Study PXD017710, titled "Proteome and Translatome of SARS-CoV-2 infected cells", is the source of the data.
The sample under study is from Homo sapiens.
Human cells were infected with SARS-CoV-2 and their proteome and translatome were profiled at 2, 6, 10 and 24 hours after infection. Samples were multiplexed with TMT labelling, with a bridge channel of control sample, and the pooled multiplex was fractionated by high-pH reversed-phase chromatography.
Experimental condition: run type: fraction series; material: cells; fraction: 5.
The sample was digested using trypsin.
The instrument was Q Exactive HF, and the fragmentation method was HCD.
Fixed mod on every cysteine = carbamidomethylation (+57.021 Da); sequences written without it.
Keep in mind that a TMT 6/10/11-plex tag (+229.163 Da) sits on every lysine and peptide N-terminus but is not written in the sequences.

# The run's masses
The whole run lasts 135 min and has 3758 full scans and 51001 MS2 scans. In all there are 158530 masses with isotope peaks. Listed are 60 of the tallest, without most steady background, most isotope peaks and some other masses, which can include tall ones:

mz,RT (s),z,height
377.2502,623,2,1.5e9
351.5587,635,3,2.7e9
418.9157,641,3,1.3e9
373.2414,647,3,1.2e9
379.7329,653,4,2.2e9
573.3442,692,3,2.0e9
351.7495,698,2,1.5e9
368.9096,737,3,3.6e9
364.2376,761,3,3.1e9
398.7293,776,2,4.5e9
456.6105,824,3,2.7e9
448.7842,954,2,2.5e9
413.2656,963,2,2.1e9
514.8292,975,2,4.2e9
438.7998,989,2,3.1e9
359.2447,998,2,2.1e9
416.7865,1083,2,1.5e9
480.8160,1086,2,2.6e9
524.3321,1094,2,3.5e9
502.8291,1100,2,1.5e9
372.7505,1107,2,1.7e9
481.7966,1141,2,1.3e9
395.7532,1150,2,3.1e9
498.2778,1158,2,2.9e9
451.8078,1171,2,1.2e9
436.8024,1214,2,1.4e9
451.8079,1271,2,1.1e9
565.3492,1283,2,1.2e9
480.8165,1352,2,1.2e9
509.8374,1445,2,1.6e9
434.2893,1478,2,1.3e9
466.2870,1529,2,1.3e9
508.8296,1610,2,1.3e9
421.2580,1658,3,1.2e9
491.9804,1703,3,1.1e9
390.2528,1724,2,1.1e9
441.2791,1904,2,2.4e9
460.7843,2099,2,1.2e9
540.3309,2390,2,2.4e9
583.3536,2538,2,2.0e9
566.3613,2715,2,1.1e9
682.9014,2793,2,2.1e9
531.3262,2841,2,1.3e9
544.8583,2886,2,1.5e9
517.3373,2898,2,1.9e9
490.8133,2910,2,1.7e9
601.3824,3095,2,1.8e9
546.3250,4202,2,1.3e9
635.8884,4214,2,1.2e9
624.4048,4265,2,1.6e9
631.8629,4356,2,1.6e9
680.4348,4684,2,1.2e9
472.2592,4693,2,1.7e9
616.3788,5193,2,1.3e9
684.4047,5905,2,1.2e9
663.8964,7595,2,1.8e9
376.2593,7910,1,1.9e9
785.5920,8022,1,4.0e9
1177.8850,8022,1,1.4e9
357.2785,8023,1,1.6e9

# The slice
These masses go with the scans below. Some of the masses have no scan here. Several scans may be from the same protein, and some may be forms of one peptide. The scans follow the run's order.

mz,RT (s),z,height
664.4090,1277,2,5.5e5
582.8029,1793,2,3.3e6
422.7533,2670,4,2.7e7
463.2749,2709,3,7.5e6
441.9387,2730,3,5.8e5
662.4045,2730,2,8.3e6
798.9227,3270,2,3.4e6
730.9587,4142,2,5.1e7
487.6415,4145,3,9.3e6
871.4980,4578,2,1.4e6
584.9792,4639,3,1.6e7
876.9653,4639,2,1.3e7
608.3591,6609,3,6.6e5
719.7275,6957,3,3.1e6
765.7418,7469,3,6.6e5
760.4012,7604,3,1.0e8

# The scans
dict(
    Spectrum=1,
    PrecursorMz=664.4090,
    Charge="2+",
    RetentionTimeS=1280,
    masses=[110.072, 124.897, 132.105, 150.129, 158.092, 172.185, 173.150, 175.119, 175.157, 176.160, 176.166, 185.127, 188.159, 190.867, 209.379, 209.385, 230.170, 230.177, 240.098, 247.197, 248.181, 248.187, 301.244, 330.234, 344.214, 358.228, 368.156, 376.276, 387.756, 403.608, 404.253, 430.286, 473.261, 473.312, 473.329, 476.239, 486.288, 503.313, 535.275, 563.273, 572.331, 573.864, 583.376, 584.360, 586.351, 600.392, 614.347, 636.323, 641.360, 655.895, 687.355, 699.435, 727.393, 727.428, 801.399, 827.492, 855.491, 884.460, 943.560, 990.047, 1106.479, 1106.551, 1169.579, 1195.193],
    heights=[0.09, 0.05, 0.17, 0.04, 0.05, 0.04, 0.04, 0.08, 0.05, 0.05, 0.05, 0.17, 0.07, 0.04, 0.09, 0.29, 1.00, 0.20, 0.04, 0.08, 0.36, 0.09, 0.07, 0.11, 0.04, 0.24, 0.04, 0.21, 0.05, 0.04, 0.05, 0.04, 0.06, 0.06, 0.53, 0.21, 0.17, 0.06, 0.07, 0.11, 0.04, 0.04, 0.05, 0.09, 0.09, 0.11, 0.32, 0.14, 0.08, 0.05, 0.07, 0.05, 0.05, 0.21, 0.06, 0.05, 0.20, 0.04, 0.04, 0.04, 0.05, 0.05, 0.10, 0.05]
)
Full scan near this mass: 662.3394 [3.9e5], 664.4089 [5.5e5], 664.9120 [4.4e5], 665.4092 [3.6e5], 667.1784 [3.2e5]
Rank 1: QQQIQPK
Reliability: confident, 98%
Other possibilities: none in contention
Annotation: 230.170 (cleaved tag) | 330.234 (a1) | 358.228 (b1) | 376.276 (y1) | 473.329 (y2) | 486.288 (b2) | 583.376 (y3-H2O) | 584.360 (y3-NH3) | 586.351 (a3) | 614.347 (b3) | 655.895 (parent-NH3 2+) | 699.435 (a4) | 727.428 (b4) | 827.492 (a5) | 855.491 (b5)

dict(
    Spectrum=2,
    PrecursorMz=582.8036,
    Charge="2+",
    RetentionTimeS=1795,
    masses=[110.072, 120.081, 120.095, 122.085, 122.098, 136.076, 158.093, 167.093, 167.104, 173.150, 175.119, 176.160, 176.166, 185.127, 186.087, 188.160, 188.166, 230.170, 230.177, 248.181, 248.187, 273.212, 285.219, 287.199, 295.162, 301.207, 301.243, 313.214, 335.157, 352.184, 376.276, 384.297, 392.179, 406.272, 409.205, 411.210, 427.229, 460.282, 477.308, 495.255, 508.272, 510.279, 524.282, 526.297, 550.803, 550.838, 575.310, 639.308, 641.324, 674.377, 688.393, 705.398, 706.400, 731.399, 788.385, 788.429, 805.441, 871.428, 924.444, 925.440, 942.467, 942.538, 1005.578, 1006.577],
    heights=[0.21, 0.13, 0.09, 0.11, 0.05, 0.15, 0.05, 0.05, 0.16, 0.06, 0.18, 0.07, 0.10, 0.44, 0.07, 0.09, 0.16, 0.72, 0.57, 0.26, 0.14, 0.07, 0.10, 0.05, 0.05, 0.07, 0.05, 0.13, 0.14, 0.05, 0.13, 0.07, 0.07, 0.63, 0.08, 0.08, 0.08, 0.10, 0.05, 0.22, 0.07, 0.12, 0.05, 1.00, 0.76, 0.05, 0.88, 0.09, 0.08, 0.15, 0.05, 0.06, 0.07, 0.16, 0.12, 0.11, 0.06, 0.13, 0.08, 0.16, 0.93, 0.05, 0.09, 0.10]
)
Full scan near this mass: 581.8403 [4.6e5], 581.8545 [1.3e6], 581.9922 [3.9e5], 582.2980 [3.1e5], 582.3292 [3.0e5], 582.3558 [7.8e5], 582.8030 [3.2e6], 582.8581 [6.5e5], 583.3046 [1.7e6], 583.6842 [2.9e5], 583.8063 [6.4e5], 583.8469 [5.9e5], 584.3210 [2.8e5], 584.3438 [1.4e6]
Rank 1: unassigned

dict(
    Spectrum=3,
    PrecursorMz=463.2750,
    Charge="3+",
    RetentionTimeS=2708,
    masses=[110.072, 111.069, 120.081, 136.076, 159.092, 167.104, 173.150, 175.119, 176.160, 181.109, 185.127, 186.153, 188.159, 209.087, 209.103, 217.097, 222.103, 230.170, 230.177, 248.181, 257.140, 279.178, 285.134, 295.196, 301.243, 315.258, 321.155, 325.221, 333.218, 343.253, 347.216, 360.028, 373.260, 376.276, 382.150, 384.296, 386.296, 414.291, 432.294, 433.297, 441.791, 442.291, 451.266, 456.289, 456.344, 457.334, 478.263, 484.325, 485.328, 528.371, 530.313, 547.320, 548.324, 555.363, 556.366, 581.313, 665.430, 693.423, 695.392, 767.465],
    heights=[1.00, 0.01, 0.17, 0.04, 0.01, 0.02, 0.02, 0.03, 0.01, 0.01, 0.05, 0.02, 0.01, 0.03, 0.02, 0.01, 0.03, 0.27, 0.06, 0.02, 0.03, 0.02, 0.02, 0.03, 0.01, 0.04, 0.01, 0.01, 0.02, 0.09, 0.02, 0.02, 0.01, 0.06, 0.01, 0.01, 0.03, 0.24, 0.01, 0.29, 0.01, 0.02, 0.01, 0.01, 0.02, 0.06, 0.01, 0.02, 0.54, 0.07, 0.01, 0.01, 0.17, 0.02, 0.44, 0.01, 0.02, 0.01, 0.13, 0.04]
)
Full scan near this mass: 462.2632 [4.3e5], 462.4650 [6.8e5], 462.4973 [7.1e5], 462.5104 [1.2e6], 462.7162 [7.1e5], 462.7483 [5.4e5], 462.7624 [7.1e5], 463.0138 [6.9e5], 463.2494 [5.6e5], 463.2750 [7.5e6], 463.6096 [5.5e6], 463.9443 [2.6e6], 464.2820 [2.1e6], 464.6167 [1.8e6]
Rank 1: LAAAHFDGK
Reliability: confident, 99%
Other possibilities: none in contention
Annotation: 110.072 (imm(H)) | 120.081 (imm(F)) | 181.109 (int(AH-CO)) | 209.103 (int(AH)) | 230.170 (cleaved tag) | 257.140 (int(HF-CO)) | 285.134 (int(HF)) | 315.258 (a1) | 343.253 (b1) | 347.216 (b5 2+) | 376.276 (y1) | 386.296 (a2) | 414.291 (b2) | 433.297 (y2) | 457.334 (a3) | 478.263 (b7 2+) | 485.328 (b3) | 528.371 (a4) | 530.313 (y3-H2O) | 548.324 (y3) | 556.366 (b4) | 665.430 (a5) | 693.423 (b5) | 695.392 (y4)

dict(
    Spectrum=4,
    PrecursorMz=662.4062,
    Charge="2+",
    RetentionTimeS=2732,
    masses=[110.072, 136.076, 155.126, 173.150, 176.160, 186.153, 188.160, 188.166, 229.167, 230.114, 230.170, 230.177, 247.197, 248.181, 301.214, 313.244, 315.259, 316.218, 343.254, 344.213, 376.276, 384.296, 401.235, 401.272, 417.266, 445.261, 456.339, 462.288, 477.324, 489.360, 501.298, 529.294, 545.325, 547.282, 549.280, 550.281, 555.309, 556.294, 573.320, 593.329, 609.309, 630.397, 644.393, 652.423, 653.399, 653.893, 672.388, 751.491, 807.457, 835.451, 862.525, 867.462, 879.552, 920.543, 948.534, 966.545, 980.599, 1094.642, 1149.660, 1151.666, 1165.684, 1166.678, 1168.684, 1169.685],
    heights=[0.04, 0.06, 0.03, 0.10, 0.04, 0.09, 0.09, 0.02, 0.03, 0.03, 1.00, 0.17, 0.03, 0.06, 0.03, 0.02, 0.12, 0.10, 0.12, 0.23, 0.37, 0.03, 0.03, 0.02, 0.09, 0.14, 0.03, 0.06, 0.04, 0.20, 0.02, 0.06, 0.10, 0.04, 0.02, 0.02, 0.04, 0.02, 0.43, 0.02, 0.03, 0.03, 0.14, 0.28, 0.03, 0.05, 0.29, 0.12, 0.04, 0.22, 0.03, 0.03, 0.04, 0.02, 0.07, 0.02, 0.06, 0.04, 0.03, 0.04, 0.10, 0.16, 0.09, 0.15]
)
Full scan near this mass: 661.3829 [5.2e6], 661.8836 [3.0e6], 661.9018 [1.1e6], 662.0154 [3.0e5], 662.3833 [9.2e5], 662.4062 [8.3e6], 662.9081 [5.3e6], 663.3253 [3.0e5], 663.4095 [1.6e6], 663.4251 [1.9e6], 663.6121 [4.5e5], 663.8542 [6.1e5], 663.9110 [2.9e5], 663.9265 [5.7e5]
Rank 1: NTQVYLK
Reliability: confident, 99%
Other possibilities: none in contention
Annotation: 136.076 (imm(Y)) | 230.114 (int(TQ)) | 230.170 (cleaved tag) | 316.218 (a1) | 344.213 (b1) | 376.276 (y1) | 417.266 (a2) | 445.261 (b2) | 489.360 (y2) | 545.325 (a3) | 555.309 (b3-H2O) | 556.294 (b3-NH3) | 573.320 (b3) | 644.393 (a4) | 652.423 (y3) | 653.399 (parent-H2O 2+) | 653.893 (parent-NH3 2+) | 672.388 (b4) | 751.491 (y4) | 807.457 (a5) | 835.451 (b5) | 862.525 (y5-NH3) | 879.552 (y5) | 920.543 (a6) | 948.534 (b6) | 980.599 (y6)

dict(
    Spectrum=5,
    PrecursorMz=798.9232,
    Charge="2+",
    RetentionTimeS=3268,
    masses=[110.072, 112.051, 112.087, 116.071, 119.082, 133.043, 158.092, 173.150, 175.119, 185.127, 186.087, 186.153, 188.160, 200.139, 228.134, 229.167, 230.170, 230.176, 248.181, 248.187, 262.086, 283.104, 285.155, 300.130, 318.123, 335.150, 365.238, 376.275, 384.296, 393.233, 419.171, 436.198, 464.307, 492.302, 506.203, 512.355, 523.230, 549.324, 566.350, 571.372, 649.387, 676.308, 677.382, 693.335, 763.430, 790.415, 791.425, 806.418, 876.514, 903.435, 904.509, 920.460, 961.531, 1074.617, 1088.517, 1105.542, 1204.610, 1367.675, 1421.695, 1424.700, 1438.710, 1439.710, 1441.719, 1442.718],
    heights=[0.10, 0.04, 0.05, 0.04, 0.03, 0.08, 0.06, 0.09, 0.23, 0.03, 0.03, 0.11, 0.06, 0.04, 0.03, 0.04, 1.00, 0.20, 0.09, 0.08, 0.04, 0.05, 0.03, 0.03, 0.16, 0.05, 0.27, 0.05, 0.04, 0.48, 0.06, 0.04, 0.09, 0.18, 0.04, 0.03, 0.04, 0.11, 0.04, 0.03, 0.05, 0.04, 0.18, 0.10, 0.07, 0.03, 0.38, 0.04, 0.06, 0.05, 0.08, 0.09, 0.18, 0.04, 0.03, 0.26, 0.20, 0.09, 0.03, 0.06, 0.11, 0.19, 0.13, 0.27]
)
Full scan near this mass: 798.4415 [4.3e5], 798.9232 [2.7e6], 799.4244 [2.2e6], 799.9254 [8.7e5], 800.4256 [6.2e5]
Rank 1: YVGQNIGLSTCR
Reliability: confident, 99%
Other possibilities: none in contention
Annotation: 112.087 (imm(R-NH3)) | 133.043 (imm(C(cam))) | 158.092 (y1-NH3) | 175.119 (y1) | 186.087 (int(GQ)) | 200.139 (int(NI-CO)) | 228.134 (int(NI)) | 230.170 (cleaved tag) | 262.086 (int(TC)) | 285.155 (int(VGQ)) | 300.130 (int(GQN)) | 318.123 (y2-NH3) | 335.150 (y2) | 365.238 (a1) | 393.233 (b1) | 419.171 (y3-NH3) | 436.198 (y3) | 464.307 (a2) | 492.302 (b2) | 506.203 (y4-NH3) | 523.230 (y4) | 549.324 (b3) | 649.387 (a4) | 676.308 (y6-NH3) | 677.382 (b4) | 693.335 (y6) | 763.430 (a5) | 790.415 (parent-NH3 2+) | 791.425 (b5) | 806.418 (y7) | 876.514 (a6) | 903.435 (y8-NH3) | 904.509 (b6) | 920.460 (y8) | 961.531 (b7) | 1074.617 (b8) | 1088.517 (y10-NH3) | 1105.542 (y10) | 1204.610 (y11)

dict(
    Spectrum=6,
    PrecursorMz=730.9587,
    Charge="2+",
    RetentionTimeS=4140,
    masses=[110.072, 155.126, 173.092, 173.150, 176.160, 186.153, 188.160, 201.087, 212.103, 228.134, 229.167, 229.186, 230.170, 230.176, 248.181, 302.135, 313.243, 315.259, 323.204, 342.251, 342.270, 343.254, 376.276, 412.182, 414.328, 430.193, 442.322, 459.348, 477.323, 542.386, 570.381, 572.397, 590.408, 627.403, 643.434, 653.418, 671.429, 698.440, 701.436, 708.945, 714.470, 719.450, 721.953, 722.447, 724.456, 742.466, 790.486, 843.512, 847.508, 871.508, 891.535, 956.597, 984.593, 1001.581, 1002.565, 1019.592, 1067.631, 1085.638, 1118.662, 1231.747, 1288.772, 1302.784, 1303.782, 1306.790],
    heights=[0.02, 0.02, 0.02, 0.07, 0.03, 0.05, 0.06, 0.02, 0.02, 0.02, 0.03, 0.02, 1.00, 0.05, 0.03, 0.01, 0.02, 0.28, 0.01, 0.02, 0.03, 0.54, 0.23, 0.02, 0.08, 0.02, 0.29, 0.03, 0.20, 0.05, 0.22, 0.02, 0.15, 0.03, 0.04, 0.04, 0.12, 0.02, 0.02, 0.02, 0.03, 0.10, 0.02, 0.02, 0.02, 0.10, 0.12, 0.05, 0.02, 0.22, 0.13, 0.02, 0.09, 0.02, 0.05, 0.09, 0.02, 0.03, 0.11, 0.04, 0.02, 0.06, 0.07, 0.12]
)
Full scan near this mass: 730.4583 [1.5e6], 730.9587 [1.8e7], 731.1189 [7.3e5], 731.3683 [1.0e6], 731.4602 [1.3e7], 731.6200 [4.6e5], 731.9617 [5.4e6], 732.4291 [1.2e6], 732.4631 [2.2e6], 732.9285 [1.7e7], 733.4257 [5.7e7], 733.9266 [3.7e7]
Rank 1: LVQTAELTK
Reliability: confident, 99%
Other possibilities: none in contention
Annotation: 173.092 (int(TA)) | 201.087 (int(AE)) | 228.134 (int(VQ)) | 230.170 (cleaved tag) | 302.135 (int(TAE)) | 315.259 (a1) | 343.254 (b1) | 376.276 (y1) | 414.328 (a2) | 430.193 (int(QTAE)) | 442.322 (b2) | 477.323 (y2) | 542.386 (a3) | 570.381 (b3) | 572.397 (y3-H2O) | 590.408 (y3) | 643.434 (a4) | 653.418 (b4-H2O) | 671.429 (b4) | 701.436 (y4-H2O) | 714.470 (a5) | 719.450 (y4) | 721.953 (parent-H2O 2+) | 722.447 (parent-NH3 2+) | 724.456 (b5-H2O) | 742.466 (b5) | 790.486 (y5) | 843.512 (a6) | 871.508 (b6) | 891.535 (y6) | 956.597 (a7) | 984.593 (b7) | 1001.581 (y7-H2O) | 1002.565 (y7-NH3) | 1019.592 (y7) | 1067.631 (b8-H2O) | 1085.638 (b8) | 1118.662 (y8)

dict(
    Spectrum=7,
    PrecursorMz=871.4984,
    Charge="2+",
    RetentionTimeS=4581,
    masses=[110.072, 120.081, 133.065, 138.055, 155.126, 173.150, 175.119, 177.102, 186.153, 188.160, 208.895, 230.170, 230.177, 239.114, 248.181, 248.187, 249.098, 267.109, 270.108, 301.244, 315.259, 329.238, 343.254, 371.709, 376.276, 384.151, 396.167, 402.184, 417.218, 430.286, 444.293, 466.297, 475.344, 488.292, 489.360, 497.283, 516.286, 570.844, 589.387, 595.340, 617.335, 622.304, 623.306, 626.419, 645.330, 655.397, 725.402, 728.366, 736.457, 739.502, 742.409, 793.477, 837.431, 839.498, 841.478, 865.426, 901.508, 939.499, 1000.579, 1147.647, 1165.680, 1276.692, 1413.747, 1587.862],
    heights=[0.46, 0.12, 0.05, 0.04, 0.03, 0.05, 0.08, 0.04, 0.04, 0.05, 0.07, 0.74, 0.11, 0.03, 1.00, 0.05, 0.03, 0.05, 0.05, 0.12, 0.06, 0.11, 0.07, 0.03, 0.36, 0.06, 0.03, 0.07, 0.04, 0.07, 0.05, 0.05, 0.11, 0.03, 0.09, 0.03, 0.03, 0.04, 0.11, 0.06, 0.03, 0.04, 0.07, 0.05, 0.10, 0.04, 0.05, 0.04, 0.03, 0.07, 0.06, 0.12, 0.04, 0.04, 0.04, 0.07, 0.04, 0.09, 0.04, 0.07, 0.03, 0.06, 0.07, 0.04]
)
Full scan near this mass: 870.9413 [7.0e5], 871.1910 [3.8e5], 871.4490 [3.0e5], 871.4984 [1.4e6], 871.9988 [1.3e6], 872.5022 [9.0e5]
Rank 1: VHEFVLQSELGVR
Reliability: confident, 99%
Other possibilities: none in contention
Annotation: 110.072 (imm(H)) | 120.081 (imm(F)) | 175.119 (y1) | 230.170 (cleaved tag) | 301.244 (a1) | 329.238 (b1) | 444.293 (y4) | 466.297 (b2) | 595.340 (b3) | 742.409 (b4) | 841.478 (b5) | 901.508 (y8) | 1000.579 (y9) | 1147.647 (y10) | 1276.692 (y11) | 1413.747 (y12)

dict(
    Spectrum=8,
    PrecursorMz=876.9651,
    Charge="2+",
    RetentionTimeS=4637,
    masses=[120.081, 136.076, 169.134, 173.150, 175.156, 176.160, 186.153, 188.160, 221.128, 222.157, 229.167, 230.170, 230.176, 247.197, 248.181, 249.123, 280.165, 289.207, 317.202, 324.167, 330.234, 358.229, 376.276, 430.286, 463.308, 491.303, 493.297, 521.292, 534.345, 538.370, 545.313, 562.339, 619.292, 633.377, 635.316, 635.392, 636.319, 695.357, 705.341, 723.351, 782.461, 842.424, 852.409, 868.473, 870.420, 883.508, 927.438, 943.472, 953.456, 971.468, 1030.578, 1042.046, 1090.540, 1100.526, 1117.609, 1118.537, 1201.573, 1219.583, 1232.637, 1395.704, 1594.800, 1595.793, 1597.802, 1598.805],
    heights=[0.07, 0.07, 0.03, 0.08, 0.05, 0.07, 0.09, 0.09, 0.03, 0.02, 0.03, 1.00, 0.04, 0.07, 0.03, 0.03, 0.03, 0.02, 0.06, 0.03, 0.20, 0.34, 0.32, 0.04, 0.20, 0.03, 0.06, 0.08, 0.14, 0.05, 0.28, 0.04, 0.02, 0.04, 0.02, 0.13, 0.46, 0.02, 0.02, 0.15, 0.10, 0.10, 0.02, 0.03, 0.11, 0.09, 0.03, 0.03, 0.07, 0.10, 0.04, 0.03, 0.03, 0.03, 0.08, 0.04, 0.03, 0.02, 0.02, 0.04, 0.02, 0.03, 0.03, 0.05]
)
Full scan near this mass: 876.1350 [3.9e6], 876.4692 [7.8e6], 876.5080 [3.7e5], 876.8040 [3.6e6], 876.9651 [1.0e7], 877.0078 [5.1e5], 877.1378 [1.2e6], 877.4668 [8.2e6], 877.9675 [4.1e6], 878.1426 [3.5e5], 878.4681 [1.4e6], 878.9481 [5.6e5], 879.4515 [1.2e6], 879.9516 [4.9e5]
Rank 1: QYDSFTFTASK
Reliability: confident, 99%
Other possibilities: none in contention
Annotation: 120.081 (imm(F)) | 136.076 (imm(Y)) | 221.128 (int(FT-CO)) | 230.170 (cleaved tag) | 249.123 (int(FT)) | 330.234 (a1) | 358.229 (b1) | 376.276 (y1) | 463.308 (y2) | 493.297 (a2) | 521.292 (b2) | 534.345 (y3) | 619.292 (b3-NH3) | 635.392 (y4) | 636.319 (b3) | 695.357 (a4) | 705.341 (b4-H2O) | 723.351 (b4) | 782.461 (y5) | 842.424 (a5) | 852.409 (b5-H2O) | 870.420 (b5) | 883.508 (y6) | 943.472 (a6) | 953.456 (b6-H2O) | 971.468 (b6) | 1030.578 (y7) | 1090.540 (a7) | 1100.526 (b7-H2O) | 1117.609 (y8) | 1118.537 (b7) | 1201.573 (b8-H2O) | 1219.583 (b8) | 1232.637 (y9) | 1395.704 (y10)

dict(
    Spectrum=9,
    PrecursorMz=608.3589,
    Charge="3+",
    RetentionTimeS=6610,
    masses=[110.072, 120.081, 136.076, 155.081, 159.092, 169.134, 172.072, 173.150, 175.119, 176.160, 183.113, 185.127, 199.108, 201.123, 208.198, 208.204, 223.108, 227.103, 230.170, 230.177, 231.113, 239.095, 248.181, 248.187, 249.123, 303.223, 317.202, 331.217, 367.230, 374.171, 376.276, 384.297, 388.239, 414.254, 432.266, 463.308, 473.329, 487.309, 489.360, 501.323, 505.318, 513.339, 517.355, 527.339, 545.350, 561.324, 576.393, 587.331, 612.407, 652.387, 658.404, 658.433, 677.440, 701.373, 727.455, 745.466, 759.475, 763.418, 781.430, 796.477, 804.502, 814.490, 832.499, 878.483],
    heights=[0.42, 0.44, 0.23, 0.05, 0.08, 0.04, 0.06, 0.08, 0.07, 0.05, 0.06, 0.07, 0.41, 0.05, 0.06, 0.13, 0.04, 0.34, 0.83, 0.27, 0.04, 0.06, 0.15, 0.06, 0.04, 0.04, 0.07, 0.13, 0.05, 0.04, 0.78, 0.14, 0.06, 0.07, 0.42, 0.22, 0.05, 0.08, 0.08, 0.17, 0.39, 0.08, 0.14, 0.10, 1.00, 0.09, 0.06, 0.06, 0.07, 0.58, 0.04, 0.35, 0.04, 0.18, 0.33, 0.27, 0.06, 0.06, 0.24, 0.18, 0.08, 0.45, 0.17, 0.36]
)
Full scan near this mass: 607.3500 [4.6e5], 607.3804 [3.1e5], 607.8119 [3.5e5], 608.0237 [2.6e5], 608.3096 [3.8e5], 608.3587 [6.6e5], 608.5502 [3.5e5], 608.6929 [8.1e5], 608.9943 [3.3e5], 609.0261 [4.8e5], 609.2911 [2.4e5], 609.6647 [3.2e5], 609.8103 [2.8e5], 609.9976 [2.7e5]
Rank 1: TTIISSLPEFEK
Reliability: confident, 99%
Other possibilities: none in contention
Annotation: 120.081 (imm(F)) | 183.113 (int(IS-H2O)) | 199.108 (int(PE-CO)) | 201.123 (int(IS)) | 227.103 (int(PE)) | 230.170 (cleaved tag) | 303.223 (a1) | 331.217 (b1) | 374.171 (int(PEF)) | 376.276 (y1) | 414.254 (b2-H2O) | 432.266 (b2) | 487.309 (y2-H2O) | 505.318 (y2) | 517.355 (a3) | 527.339 (b3-H2O) | 545.350 (b3) | 652.387 (y3) | 658.433 (b4) | 727.455 (b5-H2O) | 745.466 (b5) | 763.418 (y4-H2O) | 781.430 (y4) | 804.502 (a6) | 814.490 (b6-H2O) | 832.499 (b6) | 878.483 (y5)

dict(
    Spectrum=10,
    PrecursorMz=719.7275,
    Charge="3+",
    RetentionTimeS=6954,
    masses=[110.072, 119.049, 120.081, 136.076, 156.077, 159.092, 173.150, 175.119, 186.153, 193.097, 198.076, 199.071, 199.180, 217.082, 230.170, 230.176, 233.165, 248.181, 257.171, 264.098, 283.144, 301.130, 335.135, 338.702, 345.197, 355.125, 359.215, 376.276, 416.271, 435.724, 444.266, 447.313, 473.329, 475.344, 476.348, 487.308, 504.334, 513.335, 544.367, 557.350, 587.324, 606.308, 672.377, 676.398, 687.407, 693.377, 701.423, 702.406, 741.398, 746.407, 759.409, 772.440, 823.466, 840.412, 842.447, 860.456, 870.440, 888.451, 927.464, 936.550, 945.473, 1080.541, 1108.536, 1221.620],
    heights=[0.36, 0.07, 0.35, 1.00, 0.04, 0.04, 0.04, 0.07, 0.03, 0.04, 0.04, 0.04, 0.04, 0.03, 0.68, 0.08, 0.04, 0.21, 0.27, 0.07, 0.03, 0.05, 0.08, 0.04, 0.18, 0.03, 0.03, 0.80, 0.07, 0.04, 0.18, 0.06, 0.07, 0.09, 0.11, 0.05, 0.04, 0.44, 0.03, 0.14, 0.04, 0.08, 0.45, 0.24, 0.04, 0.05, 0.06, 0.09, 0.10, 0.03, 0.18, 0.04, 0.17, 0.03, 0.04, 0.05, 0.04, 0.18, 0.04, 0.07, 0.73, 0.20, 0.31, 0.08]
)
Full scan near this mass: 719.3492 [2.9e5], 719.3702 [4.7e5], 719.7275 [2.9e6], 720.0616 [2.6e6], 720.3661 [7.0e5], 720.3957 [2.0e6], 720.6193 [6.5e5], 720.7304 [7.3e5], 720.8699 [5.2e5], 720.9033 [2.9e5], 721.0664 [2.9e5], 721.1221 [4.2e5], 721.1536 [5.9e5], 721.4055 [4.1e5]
Rank 1: DVLDSEGYLLFYHK
Reliability: confident, 99%
Other possibilities: none in contention
Annotation: 110.072 (imm(H)) | 120.081 (imm(F)) | 136.076 (imm(Y)) | 199.071 (int(SE-H2O)) | 217.082 (int(SE)) | 230.170 (cleaved tag) | 257.171 (y2 2+) | 301.130 (int(YH)) | 338.702 (y3 2+) | 345.197 (b1) | 376.276 (y1) | 416.271 (a2) | 444.266 (b2) | 513.335 (y2) | 557.350 (b3) | 672.377 (b4) | 676.398 (y3) | 741.398 (b5-H2O) | 759.409 (b5) | 823.466 (y4) | 860.456 (a6) | 870.440 (b6-H2O) | 888.451 (b6) | 927.464 (b7-H2O) | 936.550 (y5) | 945.473 (b7) | 1080.541 (a8) | 1108.536 (b8) | 1221.620 (b9)

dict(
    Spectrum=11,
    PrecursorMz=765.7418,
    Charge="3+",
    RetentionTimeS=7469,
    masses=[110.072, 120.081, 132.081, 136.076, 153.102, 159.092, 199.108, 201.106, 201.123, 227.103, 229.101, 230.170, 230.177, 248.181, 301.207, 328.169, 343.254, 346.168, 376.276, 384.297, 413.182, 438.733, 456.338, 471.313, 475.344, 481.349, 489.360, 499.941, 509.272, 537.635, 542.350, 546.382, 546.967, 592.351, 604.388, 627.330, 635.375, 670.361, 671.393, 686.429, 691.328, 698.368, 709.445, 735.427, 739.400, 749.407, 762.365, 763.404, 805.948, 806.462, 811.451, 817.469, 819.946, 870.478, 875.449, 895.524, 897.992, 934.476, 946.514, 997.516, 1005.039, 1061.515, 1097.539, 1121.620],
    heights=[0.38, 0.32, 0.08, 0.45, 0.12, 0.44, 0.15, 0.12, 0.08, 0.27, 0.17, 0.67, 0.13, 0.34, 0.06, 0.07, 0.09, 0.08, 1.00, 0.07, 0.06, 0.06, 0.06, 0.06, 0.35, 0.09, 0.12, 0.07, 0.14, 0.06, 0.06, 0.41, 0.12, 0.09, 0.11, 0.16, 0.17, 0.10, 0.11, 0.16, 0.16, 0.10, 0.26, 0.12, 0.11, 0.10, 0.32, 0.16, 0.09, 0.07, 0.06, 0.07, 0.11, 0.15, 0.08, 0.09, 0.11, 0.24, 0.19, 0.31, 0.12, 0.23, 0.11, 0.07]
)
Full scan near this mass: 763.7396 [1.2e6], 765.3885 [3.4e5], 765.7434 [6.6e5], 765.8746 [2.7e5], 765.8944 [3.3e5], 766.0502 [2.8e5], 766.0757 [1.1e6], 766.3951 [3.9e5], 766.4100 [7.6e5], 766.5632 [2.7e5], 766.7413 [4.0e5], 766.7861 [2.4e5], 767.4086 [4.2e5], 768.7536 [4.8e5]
Rank 1: AM(+15.99)QDALADLPEWYGIK
Reliability: confident, 99%
Other possibilities: none in contention
Annotation: 136.076 (imm(Y)) | 159.092 (imm(W)) | 230.170 (cleaved tag) | 301.207 (b1) | 376.276 (y1) | 413.182 (int(PEW)) | 489.360 (y2) | 546.382 (y3) | 627.330 (b4-CH4SO) | 691.328 (b4) | 698.368 (b5-CH4SO) | 709.445 (y4) | 762.365 (b5) | 811.451 (b6-CH4SO) | 875.449 (b6) | 895.524 (y5) | 997.516 (b8-CH4SO) | 1061.515 (b8) | 1121.620 (y7)

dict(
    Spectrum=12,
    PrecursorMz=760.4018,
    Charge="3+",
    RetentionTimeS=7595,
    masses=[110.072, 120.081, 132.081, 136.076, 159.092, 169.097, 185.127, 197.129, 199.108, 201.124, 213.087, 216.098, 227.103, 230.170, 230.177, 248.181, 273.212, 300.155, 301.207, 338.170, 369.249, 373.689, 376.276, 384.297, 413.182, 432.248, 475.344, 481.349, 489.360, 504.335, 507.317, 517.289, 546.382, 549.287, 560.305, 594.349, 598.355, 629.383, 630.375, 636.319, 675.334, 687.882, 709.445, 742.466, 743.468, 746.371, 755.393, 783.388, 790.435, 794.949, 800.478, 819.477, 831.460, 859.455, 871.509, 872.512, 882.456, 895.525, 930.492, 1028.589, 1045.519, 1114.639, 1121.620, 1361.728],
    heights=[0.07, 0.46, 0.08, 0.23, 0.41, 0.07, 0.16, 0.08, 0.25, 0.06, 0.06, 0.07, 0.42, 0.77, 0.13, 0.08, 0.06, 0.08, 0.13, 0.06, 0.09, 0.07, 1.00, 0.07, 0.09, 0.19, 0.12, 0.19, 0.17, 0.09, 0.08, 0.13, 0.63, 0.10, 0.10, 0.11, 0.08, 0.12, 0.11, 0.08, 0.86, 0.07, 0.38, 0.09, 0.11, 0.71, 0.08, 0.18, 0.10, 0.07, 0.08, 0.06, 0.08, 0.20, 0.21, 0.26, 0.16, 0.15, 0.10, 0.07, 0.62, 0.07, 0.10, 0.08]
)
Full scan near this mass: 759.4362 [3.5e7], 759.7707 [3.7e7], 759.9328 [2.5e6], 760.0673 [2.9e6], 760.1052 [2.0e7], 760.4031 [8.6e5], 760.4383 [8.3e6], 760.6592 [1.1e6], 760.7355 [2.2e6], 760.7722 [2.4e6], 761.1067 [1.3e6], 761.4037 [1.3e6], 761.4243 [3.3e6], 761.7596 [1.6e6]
Against scan 11, the neutral mass is about 16.02 Da lighter. Recurring here: that scan's b1, y1, y2, y3, y4, y5 and y7.
Rank 1: AMQDALADLPEWYGIK
Reliability: fairly confident, 90%
Other possibilities: none in contention
Annotation: 136.076 (imm(Y)) | 159.092 (imm(W)) | 185.127 (int(AL)) | 199.108 (int(PE-CO)) | 227.103 (int(PE)) | 230.170 (cleaved tag) | 273.212 (a1) | 300.155 (int(DAL)) | 301.207 (b1) | 376.276 (y1) | 413.182 (int(PEW)) | 432.248 (b2) | 489.360 (y2) | 546.382 (y3) | 560.305 (b3) | 675.334 (b4) | 709.445 (y4) | 746.371 (b5) | 831.460 (a6) | 859.455 (b6) | 895.525 (y5) | 930.492 (b7) | 1045.519 (b8) | 1121.620 (y7)

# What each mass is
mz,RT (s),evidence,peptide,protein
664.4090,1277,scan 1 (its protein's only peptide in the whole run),QQQIQPK,NFAT5 (rests on one peptide)
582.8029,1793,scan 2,unknown,-
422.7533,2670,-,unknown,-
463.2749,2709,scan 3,LAAAHFDGK,NMRAL1
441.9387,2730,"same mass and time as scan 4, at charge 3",NTQVYLK,PAXBP1
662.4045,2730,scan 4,NTQVYLK,PAXBP1
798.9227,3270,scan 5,YVGQNIGLSTCR,NMRAL1
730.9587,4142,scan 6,LVQTAELTK,GMFB (or a close relative)
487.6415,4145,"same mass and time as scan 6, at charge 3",LVQTAELTK,GMFB (or a close relative)
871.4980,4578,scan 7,VHEFVLQSELGVR,LARS2
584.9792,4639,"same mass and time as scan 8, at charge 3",QYDSFTFTASK,TMED7 (or a close relative)
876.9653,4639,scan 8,QYDSFTFTASK,TMED7 (or a close relative)
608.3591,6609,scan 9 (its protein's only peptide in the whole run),TTIISSLPEFEK,TMEM131 (rests on one peptide)
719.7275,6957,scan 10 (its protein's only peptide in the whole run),DVLDSEGYLLFYHK,USP22 (or a close relative) (rests on one peptide)
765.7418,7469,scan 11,AM(+15.99)QDALADLPEWYGIK,LARS2
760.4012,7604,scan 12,AMQDALADLPEWYGIK,LARS2

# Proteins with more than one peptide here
- Scans 3 and 5: 2 peptides of NmrA-like family domain-containing protein 1 (NMRAL1, Q9HBL8). These scans cover residues 125-133 and 207-218 of its 299 residues.
- Scans 7, 11 and 12: 2 peptides of Leucine--tRNA ligase, mitochondrial (LARS2, Q15031). These scans cover residues 251-266 and 866-878 of its 903 residues.